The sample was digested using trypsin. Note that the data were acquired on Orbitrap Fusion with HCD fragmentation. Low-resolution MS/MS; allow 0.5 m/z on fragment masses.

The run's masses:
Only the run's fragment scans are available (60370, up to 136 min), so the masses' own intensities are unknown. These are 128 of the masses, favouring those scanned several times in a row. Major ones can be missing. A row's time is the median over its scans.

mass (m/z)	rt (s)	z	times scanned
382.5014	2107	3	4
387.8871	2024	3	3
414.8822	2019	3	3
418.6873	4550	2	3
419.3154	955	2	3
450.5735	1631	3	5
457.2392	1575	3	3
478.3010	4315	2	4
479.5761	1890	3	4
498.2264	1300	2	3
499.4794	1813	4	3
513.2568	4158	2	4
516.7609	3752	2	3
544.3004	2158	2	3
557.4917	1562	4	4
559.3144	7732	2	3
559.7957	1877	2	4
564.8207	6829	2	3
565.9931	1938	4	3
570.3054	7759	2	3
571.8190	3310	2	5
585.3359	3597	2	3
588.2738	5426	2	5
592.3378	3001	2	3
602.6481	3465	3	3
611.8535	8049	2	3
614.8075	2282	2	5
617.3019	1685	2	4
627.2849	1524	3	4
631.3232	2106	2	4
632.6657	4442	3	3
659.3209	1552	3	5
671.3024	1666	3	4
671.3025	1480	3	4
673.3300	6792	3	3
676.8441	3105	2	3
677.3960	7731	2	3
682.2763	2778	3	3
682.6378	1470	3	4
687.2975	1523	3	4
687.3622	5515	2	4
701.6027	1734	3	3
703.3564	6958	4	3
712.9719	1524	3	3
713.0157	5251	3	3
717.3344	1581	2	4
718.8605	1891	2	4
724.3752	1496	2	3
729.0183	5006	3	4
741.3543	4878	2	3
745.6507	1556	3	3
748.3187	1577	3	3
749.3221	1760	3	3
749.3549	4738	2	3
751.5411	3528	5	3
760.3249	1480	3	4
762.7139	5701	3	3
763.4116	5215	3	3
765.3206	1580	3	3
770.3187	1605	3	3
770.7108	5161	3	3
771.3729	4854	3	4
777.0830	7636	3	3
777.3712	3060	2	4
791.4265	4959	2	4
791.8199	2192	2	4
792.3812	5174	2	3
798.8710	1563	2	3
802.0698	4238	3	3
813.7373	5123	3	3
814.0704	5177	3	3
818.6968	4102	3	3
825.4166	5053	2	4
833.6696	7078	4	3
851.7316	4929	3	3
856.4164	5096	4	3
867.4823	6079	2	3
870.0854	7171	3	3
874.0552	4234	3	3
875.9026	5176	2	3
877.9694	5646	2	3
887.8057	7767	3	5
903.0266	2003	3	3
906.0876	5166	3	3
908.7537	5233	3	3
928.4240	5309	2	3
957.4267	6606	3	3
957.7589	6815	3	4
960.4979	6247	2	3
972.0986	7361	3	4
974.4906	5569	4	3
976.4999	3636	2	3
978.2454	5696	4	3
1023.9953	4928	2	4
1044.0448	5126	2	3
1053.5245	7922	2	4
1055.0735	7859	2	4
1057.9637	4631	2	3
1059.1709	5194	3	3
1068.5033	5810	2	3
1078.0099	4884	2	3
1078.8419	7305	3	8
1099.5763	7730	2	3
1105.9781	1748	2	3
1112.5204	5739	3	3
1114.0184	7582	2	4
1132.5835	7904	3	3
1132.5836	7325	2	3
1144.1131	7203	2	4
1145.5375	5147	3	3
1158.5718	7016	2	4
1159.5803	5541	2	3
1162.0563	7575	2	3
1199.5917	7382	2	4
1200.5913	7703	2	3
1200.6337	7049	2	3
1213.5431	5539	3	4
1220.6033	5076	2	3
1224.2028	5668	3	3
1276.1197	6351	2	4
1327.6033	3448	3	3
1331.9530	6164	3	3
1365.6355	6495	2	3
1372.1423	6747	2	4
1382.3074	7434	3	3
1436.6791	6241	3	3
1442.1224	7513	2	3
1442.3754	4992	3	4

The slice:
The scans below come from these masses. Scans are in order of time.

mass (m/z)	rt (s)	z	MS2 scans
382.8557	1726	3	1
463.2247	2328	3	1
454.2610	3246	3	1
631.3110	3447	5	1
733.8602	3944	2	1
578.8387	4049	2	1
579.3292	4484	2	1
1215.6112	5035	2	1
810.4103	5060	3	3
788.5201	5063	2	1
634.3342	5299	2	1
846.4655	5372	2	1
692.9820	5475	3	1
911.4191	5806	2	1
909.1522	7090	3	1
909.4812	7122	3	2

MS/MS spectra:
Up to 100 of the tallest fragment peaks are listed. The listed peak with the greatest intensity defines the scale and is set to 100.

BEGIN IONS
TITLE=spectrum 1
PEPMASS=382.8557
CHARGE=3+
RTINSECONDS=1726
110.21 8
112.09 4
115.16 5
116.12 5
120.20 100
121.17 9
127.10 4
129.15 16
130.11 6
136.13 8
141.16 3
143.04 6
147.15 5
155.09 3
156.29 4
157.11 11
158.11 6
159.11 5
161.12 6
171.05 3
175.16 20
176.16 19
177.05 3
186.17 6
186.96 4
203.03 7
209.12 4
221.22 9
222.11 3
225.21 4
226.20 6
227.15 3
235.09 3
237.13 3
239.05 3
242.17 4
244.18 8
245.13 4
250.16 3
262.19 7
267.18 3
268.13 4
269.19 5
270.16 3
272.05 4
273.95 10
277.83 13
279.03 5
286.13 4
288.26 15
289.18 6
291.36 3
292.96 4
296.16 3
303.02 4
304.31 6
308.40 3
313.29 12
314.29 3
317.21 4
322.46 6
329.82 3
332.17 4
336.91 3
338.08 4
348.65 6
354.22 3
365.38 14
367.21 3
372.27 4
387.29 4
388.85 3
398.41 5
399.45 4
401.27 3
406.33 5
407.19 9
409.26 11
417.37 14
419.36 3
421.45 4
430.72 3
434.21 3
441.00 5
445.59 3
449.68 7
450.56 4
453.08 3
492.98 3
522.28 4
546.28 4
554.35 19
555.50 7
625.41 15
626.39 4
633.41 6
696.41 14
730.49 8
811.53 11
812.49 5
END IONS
Peak annotations: 175.16 y1, 288.26 y2, 417.37 y3, 554.35 y4, 277.83 y4++, 625.41 y5, 313.29 y5++, 696.41 y6, 811.53 y7, 522.28 b5, 157.11 y1-H2O, 221.22 a2, 110.21 immonium H, 120.20 immonium F, 555.50 y4 isotope, 626.39 y5 isotope, 812.49 y7 isotope
Candidate peptides:
1. FTSDAAHELR [99%]

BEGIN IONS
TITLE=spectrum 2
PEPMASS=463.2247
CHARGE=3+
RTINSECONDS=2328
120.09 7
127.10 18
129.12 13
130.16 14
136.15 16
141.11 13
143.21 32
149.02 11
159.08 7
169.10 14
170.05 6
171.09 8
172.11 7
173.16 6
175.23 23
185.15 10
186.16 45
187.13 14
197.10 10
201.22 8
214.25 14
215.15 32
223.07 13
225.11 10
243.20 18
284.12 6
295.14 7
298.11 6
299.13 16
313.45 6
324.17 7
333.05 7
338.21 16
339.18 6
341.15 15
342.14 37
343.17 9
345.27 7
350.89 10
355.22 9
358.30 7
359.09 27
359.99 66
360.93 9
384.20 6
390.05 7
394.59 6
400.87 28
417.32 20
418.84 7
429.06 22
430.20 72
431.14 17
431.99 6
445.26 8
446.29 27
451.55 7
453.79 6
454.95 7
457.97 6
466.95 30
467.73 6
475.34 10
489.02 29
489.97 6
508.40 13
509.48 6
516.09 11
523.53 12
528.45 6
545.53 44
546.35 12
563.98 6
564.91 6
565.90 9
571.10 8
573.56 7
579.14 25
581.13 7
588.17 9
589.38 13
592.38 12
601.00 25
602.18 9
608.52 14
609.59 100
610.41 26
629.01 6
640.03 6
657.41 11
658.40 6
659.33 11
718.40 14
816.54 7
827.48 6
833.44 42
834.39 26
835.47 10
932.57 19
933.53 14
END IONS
Peak annotations: 175.23 y1, 338.21 y2, 475.34 y3, 589.38 y4, 718.40 y5, 359.99 y5++, 833.44 y6, 417.32 y6++, 932.57 y7, 466.95 y7++, 523.53 y8++, 588.17 y9++, 214.25 b2, 186.16 a2, 136.15 immonium Y, 834.39 y6 isotope, 933.53 y7 isotope
Candidate peptides:
1. NVELVDENHYR [99%]

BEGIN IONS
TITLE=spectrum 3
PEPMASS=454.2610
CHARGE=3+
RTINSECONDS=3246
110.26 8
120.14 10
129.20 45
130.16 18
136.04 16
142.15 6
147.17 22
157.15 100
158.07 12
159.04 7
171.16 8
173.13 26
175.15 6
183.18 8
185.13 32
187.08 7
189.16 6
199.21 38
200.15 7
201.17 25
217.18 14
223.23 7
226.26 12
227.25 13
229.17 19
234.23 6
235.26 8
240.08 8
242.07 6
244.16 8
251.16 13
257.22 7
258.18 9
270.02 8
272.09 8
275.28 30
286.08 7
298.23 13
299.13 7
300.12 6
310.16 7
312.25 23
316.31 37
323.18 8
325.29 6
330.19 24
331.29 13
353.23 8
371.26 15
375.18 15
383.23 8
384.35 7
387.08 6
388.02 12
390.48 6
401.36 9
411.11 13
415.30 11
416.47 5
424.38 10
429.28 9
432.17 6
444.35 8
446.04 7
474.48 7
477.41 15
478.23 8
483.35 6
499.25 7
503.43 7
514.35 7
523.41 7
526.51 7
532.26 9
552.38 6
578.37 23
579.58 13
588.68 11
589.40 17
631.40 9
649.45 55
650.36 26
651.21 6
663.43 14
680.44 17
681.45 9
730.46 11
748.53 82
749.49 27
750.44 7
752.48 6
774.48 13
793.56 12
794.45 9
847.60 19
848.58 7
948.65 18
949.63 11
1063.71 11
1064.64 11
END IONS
Peak annotations: 147.17 y1, 275.28 y2, 477.41 y4, 578.37 y5, 649.45 y6, 325.29 y6++, 748.53 y7, 847.60 y8, 424.38 y8++, 948.65 y9, 1063.71 y10, 185.13 b2, 514.35 b5, 129.20 y1-H2O, 523.41 y10-H2O++, 157.15 a2, 298.23 b3 or b6-H2O++, 650.36 y6 isotope, 749.49 y7 isotope, 848.58 y8 isotope, 949.63 y9 isotope
Candidate peptides:
1. ALLDTVVATSDKK [99%]

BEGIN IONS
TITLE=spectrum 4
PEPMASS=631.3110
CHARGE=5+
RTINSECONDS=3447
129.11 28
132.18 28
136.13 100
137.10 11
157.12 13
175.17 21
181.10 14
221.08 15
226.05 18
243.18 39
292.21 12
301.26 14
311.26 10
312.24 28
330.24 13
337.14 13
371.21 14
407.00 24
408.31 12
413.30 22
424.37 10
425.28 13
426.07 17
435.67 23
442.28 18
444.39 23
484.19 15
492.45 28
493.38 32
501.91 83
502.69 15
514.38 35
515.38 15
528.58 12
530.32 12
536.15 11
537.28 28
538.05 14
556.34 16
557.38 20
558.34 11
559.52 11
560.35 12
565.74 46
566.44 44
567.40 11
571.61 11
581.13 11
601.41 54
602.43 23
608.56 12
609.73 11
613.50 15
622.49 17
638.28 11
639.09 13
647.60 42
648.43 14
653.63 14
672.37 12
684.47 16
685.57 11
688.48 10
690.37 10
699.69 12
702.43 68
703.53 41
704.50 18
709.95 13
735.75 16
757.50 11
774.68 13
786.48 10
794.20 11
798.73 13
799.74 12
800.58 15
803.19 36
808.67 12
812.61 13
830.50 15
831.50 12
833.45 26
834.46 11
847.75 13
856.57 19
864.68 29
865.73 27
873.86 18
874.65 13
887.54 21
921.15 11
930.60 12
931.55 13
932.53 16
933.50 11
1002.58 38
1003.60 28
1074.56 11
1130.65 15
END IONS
Peak annotations: 175.17 y1, 312.24 y2, 413.30 y3, 514.38 y4, 601.41 y5, 702.43 y6, 830.50 y7, 887.54 y8, 1002.58 y9, 501.91 y9++, 1130.65 y11, 647.60 y12++, 803.19 y15++, 931.55 y17++, 243.18 b2, 371.21 b3, 442.28 b4, 709.95 b12++, 425.28 b4-NH3, 684.47 b6 or y6-H2O, 136.13 immonium Y, 515.38 y4 isotope, 602.43 y5 isotope, 703.53 y6 isotope, 1003.60 y9 isotope
Candidate peptides:
1. NQQALEMLKPHQEPTLYGAN[+0.9840]GQTSTTHR via the M+1 peak [90%]

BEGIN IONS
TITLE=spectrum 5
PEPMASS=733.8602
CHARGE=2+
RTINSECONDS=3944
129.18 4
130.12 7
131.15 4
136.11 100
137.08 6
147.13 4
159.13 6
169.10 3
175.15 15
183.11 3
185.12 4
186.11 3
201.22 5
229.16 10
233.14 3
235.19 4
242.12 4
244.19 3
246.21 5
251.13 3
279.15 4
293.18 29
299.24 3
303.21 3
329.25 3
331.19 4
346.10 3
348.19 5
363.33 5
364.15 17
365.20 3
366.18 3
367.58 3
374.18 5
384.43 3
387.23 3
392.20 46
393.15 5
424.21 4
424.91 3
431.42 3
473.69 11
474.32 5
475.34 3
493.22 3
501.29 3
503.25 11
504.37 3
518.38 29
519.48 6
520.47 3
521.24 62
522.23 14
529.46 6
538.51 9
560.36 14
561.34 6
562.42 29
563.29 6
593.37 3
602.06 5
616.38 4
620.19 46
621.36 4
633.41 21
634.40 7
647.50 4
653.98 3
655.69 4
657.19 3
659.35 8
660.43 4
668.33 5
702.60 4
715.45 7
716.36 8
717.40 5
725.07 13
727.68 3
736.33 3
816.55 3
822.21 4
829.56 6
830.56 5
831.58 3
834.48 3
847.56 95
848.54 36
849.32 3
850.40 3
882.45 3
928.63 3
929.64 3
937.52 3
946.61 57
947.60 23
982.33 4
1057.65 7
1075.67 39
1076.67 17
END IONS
Peak annotations: 175.15 y1, 303.21 y2, 431.42 y3, 518.38 y4, 633.41 y5, 847.56 y7, 946.61 y8, 473.69 y8++, 1075.67 y9, 538.51 y9++, 229.16 b2, 392.20 b3, 521.24 b4, 834.48 b7, 616.38 y5-NH3, 829.56 y7-H2O, 928.63 y8-H2O, 1057.65 y9-H2O, 374.18 b3-H2O, 503.25 b4-H2O, 715.45 b6-H2O, 130.12 a1, 201.22 a2, 364.15 a3, 493.22 a4, 620.19 b5 or y10++, 716.36 y6-H2O or b6-NH3, 725.07 precursor-H2O++, 136.11 immonium Y, 393.15 b3 isotope, 504.37 b4-H2O isotope, 519.48 y4 isotope, 522.23 b4 isotope, 634.40 y5 isotope, 848.54 y7 isotope, 947.60 y8 isotope, 1076.67 y9 isotope
Candidate peptides:
1. [+27.9949]-EAYEVLTDSQKR [80%]

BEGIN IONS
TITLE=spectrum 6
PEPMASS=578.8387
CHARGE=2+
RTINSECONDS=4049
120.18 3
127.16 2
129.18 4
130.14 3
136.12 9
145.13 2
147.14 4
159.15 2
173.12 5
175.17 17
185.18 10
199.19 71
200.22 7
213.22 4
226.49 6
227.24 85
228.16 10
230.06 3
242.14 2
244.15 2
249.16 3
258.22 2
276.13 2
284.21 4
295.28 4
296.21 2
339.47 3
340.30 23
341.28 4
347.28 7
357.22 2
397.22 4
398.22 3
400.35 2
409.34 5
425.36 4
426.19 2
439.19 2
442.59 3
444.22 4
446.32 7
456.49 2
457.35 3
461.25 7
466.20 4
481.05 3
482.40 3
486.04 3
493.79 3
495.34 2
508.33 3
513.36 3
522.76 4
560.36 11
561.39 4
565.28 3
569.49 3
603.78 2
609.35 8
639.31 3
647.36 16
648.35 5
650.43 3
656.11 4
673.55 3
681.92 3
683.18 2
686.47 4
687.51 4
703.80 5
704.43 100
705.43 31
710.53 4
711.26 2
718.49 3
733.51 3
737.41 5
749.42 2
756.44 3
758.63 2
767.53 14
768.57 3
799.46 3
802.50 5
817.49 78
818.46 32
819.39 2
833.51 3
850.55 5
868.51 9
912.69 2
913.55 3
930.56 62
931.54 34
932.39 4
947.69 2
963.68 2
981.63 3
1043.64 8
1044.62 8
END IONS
Peak annotations: 175.17 y1, 347.28 y3, 461.25 y4, 560.36 y5, 647.36 y6, 704.43 y7, 817.49 y8, 930.56 y9, 1043.64 y10, 227.24 b2, 340.30 b3, 444.22 y4-NH3, 686.47 y7-H2O, 799.46 y8-H2O, 913.55 y9-NH3, 850.55 b9-NH3, 199.19 a2, 561.39 y5 isotope, 648.35 y6 isotope, 705.43 y7 isotope, 818.46 y8 isotope, 931.54 y9 isotope
Candidate peptides:
1. ILIIGSVNGDR [99%]

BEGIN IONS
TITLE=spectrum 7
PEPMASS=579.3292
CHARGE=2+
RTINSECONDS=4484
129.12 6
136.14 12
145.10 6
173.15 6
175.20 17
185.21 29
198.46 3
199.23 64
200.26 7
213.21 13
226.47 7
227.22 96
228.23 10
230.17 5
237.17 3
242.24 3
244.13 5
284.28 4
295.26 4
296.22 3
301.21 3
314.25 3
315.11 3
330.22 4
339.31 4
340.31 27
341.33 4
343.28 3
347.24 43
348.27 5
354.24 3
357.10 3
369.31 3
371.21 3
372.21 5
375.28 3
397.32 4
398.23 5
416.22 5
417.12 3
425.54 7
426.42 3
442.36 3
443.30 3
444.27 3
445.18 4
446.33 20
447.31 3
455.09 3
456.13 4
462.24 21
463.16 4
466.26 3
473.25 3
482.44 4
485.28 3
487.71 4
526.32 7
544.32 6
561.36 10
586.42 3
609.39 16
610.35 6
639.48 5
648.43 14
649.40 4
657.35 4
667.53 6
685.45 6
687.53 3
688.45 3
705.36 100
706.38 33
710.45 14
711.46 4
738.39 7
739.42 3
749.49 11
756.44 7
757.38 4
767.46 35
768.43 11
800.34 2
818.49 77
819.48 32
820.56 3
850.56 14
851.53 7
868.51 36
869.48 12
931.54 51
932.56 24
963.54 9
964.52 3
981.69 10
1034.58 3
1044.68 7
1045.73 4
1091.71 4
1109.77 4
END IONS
Relative to scan 6, the neutral mass is about 0.98 Da heavier. Recurring here: that scan's b2, b3, y1 and y3.
Peak annotations: 175.20 y1, 347.24 y3, 462.24 y4, 561.36 y5, 648.43 y6, 705.36 y7, 818.49 y8, 931.54 y9, 1044.68 y10, 227.22 b2, 340.31 b3, 868.51 b9, 330.22 y3-NH3, 444.27 y4-H2O, 445.18 y4-NH3, 544.32 y5-NH3, 850.56 b9-H2O, 199.23 a2, 482.44 a5, 463.16 y4 isotope, 649.40 y6 isotope, 706.38 y7 isotope, 819.48 y8 isotope, 869.48 b9 isotope, 932.56 y9 isotope, 1045.73 y10 isotope
Candidate peptides:
1. ILIIGSVN[+0.9840]GDR [98%]

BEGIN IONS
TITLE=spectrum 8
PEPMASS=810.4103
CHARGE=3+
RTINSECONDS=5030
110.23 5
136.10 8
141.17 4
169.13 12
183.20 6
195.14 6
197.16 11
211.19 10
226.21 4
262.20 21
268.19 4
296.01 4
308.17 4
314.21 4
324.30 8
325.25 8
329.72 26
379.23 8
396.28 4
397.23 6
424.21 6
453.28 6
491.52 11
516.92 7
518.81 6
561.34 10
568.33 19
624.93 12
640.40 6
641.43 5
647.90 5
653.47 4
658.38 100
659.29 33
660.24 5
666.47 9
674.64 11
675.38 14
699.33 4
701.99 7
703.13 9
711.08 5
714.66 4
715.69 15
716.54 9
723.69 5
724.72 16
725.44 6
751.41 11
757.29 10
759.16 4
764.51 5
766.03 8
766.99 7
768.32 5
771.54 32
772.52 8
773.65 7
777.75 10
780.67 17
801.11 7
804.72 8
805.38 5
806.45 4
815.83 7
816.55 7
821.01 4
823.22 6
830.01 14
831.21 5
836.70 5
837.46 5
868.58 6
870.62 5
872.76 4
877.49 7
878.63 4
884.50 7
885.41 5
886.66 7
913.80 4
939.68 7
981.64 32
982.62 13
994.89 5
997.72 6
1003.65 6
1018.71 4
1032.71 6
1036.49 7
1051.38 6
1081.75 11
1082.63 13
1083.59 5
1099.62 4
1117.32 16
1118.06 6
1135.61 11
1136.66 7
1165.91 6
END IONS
Peak annotations: 262.20 y2, 561.34 y5, 658.38 y6, 329.72 y6++, 771.54 y7, 884.50 y8, 981.64 y9, 491.52 y9++, 1082.63 y10, 647.90 y12++, 939.68 y17++, 1003.65 y18++, 1081.75 y20++, 1117.32 y21++, 777.75 y22+++, 197.16 b2, 268.19 b3, 424.21 b5, 1032.71 b10, 1135.61 b11, 568.33 b11++, 674.64 b13++, 724.72 b14++, 830.01 b16++, 169.13 a2, 659.29 y6 isotope, 772.52 y7 isotope, 885.41 y8 isotope, 982.62 y9 isotope, 1083.59 y10 isotope, 1136.66 b11 isotope
Candidate peptides:
1. VPAGVQELTHCPDTPLLPPSDSR [90%]

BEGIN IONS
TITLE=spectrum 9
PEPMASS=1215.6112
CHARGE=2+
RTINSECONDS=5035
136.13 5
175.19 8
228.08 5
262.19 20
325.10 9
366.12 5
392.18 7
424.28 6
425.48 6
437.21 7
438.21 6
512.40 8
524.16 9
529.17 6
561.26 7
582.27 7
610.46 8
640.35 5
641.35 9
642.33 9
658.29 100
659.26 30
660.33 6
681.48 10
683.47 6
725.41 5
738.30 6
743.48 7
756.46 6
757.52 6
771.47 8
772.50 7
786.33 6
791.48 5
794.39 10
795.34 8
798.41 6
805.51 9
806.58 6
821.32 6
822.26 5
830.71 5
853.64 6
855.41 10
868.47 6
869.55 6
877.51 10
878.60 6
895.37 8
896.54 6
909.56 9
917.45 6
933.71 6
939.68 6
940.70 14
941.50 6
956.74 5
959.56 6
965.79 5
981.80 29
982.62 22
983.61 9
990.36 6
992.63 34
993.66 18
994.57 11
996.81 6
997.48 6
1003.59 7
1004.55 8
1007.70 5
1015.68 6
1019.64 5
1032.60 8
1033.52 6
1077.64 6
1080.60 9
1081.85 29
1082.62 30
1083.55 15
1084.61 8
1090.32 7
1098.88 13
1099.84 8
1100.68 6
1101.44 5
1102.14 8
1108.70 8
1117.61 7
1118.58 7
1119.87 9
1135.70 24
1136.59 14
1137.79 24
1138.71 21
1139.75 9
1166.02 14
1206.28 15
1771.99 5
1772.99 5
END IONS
Peak annotations: 175.19 y1, 262.19 y2, 561.26 y5, 658.29 y6, 771.47 y7, 981.80 y9, 1082.62 y10, 939.68 y17++, 1003.59 y18++, 1081.85 y20++, 1166.02 y22++, 325.10 b4, 424.28 b5, 681.48 b7, 794.39 b8, 895.37 b9, 1032.60 b10, 1135.70 b11, 1771.99 b17, 640.35 y6-H2O, 641.35 y6-NH3, 877.51 b9-H2O, 1015.68 b10-NH3, 1117.61 b11-H2O, 524.16 a6, 1004.55 a10, 1206.28 precursor-H2O++, 659.26 y6 isotope, 896.54 b9 isotope, 982.62 y9 isotope, 1033.52 b10 isotope, 1083.55 y10 isotope, 1136.59 b11 isotope, 1772.99 b17 isotope
Candidate peptides:
1. VPAGVQELTHCPDTPLLPPSDSR via the M+1 peak [90%]

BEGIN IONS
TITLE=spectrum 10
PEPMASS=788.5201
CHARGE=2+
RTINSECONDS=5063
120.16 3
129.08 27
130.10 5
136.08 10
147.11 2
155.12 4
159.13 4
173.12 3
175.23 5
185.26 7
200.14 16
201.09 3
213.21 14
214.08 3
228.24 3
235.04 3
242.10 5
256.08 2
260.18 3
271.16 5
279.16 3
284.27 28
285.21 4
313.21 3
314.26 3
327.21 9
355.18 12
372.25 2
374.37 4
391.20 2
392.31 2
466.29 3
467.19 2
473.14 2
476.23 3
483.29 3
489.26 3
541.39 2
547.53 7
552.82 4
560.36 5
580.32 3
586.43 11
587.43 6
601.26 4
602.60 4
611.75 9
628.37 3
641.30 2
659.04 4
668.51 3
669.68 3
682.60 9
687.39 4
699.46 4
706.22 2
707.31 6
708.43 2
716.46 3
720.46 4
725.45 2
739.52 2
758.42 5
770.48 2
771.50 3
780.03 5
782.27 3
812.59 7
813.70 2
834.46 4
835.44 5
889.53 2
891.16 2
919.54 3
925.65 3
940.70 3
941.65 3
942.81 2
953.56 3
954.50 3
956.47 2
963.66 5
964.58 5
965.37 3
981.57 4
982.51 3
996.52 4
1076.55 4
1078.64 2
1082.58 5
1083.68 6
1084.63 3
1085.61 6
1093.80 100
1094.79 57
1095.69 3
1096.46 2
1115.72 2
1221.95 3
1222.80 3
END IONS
Peak annotations: 175.23 y1, 628.37 y5, 699.46 y6, 812.59 y7, 925.65 y8, 1093.80 y10, 1221.95 y11, 611.75 y11++, 682.60 y13++, 213.21 b2, 284.27 b3, 355.18 b4, 483.29 b5, 466.29 b5-NH3, 586.43 b12-H2O++, 185.26 a2, 327.21 a4, 813.70 y7 isotope, 1094.79 y10 isotope
Candidate peptides:
1. VLAAKPAIIALQIVR [99%]

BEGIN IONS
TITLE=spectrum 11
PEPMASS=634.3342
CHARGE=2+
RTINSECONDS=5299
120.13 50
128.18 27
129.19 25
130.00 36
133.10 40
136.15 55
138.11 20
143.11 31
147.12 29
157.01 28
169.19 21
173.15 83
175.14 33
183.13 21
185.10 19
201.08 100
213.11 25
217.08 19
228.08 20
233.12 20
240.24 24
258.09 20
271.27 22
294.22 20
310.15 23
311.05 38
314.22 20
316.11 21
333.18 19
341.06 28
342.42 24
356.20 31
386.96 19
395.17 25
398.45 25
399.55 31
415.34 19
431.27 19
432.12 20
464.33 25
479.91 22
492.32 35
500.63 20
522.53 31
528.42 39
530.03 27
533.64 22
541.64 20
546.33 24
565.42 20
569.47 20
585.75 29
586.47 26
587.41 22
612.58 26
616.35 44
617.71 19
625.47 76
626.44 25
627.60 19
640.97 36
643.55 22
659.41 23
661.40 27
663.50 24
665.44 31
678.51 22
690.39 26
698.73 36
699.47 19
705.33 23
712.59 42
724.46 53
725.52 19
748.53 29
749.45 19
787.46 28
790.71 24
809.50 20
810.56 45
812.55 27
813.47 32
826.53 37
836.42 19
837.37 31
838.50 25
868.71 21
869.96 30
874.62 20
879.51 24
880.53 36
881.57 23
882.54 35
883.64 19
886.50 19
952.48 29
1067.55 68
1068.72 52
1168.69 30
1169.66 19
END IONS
Peak annotations: 147.12 y1, 310.15 y2, 522.53 y4, 724.46 y6, 837.37 y7, 952.48 y8, 1067.55 y9, 1168.69 y10, 201.08 b2, 316.11 b3, 431.27 b4, 643.55 b6, 183.13 b2-H2O, 173.15 a2, 136.15 immonium Y, 725.52 y6 isotope, 1068.72 y9 isotope, 1169.66 y10 isotope
Candidate peptides:
1. VTDDLVCLVYK [90%]

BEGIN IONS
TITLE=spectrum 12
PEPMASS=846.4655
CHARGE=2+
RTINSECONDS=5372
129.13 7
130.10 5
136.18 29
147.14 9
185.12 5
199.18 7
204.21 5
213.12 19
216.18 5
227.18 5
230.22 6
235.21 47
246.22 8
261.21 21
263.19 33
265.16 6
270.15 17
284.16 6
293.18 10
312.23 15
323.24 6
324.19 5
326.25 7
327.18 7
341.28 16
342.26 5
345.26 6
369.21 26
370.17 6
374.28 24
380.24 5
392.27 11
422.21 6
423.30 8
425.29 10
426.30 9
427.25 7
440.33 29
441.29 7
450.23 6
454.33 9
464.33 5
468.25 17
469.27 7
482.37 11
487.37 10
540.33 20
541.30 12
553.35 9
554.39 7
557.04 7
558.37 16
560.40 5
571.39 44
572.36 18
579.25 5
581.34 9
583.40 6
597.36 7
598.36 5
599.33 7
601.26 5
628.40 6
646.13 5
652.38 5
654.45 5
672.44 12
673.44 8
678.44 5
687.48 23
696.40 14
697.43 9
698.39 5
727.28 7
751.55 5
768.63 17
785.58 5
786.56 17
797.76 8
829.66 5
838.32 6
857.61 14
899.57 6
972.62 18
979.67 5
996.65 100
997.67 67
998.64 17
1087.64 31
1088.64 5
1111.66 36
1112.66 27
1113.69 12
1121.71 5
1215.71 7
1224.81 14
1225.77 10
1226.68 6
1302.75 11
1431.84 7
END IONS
Peak annotations: 147.14 y1, 246.22 y2, 345.26 y3, 571.39 y5, 672.44 y6, 785.58 y7, 899.57 y8, 996.65 y9, 1111.66 y10, 1224.81 y11, 768.63 y14++, 369.21 b4, 468.25 b5, 581.34 b6, 696.40 b7, 1121.71 b11, 654.45 y6-H2O, 979.67 y9-NH3, 450.23 b5-H2O, 678.44 b7-H2O, 341.28 a4, 440.33 a5, 553.35 a6 or y5-H2O, 370.17 b4 isotope, 469.27 b5 isotope, 572.36 y5 isotope, 997.67 y9 isotope, 1112.66 y10 isotope, 1225.77 y11 isotope
Candidate peptides:
1. VGPDVLDPNLTPEVVK [99%]

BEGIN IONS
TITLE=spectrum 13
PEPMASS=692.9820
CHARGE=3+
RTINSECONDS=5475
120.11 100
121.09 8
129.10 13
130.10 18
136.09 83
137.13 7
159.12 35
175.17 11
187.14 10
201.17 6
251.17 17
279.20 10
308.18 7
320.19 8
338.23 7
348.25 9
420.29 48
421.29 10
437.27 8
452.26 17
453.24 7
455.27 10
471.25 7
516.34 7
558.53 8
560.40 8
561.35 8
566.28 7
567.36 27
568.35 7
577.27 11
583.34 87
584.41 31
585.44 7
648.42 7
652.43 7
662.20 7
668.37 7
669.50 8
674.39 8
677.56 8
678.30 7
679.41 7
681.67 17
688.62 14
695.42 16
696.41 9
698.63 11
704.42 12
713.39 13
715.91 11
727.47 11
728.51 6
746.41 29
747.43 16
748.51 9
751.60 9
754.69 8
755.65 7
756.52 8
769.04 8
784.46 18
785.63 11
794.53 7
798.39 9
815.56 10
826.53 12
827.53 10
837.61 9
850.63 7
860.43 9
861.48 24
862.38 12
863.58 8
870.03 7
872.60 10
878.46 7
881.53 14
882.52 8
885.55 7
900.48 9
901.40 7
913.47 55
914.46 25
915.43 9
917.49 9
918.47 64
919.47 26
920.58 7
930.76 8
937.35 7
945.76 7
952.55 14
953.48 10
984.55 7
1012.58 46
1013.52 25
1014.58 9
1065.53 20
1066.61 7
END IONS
Peak annotations: 175.17 y1, 420.29 y4, 583.34 y5, 746.41 y6, 861.48 y7, 918.47 y8, 1065.53 y9, 751.60 y13++, 872.60 y15++, 187.14 b2, 713.39 b6, 784.46 b7, 913.47 b8, 1012.58 b9, 566.28 y5-NH3, 900.48 y8-H2O, 695.42 b6-H2O, 159.12 a2, 120.11 immonium F, 136.09 immonium Y, 421.29 y4 isotope, 584.41 y5 isotope, 696.41 b6-H2O isotope, 747.43 y6 isotope, 785.63 b7 isotope, 862.38 y7 isotope, 914.46 b8 isotope, 919.47 y8 isotope, 1013.52 b9 isotope, 1066.61 y9 isotope
Candidate peptides:
1. DAFLEHAEVFGN[+0.9840]YYGTSR [95%]

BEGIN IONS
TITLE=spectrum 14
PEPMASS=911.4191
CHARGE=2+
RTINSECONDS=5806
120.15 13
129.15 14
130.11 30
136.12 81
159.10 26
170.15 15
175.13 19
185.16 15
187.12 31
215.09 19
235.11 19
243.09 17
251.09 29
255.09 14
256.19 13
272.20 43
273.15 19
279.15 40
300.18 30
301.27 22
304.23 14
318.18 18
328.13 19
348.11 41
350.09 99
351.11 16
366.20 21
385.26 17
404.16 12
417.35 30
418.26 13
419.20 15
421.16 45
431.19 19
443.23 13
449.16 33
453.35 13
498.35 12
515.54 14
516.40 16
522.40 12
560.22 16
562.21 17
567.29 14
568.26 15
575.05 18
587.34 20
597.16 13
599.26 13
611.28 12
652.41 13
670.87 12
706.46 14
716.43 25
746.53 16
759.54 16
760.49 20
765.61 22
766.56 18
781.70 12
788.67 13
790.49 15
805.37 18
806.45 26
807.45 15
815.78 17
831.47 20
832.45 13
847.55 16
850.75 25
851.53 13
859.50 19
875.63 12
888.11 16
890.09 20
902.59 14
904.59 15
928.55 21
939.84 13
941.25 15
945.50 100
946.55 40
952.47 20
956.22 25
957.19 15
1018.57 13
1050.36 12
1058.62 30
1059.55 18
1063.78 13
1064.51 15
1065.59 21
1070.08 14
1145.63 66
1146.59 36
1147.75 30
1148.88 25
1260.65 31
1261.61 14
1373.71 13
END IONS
Peak annotations: 175.13 y1, 304.23 y2, 417.35 y3, 516.40 y4, 587.34 y5, 716.43 y6, 831.47 y7, 945.50 y8, 1058.62 y9, 1145.63 y10, 1260.65 y11, 1373.71 y12, 235.11 b2, 350.09 b3, 449.16 b4, 562.21 b5, 498.35 y4-H2O, 431.19 b4-H2O, 859.50 b8-H2O, 421.16 a4, 902.59 precursor-H2O++, 351.11 b3 isotope, 832.45 y7 isotope, 946.55 y8 isotope, 1059.55 y9 isotope, 1146.59 y10 isotope, 1261.61 y11 isotope
Candidate peptides:
1. MCDVLDSINDEAVIER [90%]

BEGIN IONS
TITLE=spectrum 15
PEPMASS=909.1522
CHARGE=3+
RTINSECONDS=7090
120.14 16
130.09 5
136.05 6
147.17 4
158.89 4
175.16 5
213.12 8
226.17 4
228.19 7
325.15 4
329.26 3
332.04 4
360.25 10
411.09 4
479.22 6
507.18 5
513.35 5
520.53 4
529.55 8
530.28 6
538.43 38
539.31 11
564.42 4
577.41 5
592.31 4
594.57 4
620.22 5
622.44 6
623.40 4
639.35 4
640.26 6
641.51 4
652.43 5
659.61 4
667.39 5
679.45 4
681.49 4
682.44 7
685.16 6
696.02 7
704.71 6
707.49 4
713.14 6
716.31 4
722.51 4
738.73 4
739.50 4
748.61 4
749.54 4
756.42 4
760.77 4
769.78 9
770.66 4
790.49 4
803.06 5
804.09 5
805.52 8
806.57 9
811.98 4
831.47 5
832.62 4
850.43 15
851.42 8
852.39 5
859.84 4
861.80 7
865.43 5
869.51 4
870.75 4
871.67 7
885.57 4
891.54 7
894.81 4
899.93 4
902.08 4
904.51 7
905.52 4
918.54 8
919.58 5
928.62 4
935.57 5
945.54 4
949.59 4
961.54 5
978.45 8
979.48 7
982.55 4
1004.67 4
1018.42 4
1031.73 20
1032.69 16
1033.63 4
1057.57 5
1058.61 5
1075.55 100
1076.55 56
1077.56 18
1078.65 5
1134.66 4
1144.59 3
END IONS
Peak annotations: 175.16 y1, 850.43 y7, 978.45 y8, 1075.55 y9, 538.43 y9++, 904.51 y15++, 226.17 b2, 748.61 b7, 918.54 b9, 1031.73 b10, 622.44 b12++, 769.78 b14++, 1057.57 y9-H2O, 120.14 immonium F, 851.42 y7 isotope, 919.58 b9 isotope, 1032.69 b10 isotope, 1076.55 y9 isotope
Candidate peptides:
1. KPVPVLNIGLPDFFIPQGTQEEMR [98%]

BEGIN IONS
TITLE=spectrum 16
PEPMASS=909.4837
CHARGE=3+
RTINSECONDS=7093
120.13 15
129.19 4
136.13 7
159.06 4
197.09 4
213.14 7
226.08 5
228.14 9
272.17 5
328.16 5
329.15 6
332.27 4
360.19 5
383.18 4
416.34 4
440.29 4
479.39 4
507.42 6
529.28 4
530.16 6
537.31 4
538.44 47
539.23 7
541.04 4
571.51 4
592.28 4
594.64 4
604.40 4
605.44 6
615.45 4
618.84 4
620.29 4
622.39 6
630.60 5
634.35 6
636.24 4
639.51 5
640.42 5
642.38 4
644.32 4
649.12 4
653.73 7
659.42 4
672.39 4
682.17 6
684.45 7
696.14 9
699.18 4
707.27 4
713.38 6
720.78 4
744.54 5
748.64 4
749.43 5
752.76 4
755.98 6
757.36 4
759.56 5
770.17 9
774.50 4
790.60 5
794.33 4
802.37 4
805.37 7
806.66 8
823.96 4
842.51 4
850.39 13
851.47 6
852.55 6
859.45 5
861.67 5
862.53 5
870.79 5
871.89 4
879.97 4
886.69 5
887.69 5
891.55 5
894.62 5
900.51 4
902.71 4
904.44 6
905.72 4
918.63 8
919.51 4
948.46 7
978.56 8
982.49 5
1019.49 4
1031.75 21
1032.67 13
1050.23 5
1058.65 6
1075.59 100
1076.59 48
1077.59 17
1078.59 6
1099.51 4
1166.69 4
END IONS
Peak annotations: 850.39 y7, 978.56 y8, 1075.59 y9, 538.44 y9++, 748.64 b7, 861.67 b8, 918.63 b9, 1031.75 b10, 696.14 b13++, 120.13 immonium F, 851.47 y7 isotope, 919.51 b9 isotope, 1032.67 b10 isotope, 1076.59 y9 isotope
Candidate peptides:
1. KPVPVLNIGLPDFFIPQGTQEEMR via the M+1 peak [80%]
2. KPVPVLN[+0.9840]IGLPDFFIPQGTQEEMR [5%]
Either deamidation, or the instrument picked a heavier isotope.

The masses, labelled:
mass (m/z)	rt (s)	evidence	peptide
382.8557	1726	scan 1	FTSDAAHELR
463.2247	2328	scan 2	NVELVDENHYR
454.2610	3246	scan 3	ALLDTVVATSDKK
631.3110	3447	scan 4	NQQALEMLKPHQEPTLYGAN[+0.9840]GQTSTTHR via the M+1 peak
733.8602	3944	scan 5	[+27.9949]-EAYEVLTDSQKR (uncertain)
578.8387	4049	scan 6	ILIIGSVNGDR
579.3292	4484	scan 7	ILIIGSVN[+0.9840]GDR
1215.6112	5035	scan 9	VPAGVQELTHCPDTPLLPPSDSR via the M+1 peak
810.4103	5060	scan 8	VPAGVQELTHCPDTPLLPPSDSR
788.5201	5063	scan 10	VLAAKPAIIALQIVR
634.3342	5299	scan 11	VTDDLVCLVYK
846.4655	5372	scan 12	VGPDVLDPNLTPEVVK
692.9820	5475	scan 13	DAFLEHAEVFGN[+0.9840]YYGTSR
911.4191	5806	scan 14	MCDVLDSINDEAVIER
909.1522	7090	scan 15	KPVPVLNIGLPDFFIPQGTQEEMR
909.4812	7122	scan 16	KPVPVLNIGLPDFFIPQGTQEEMR via the M+1 peak (uncertain)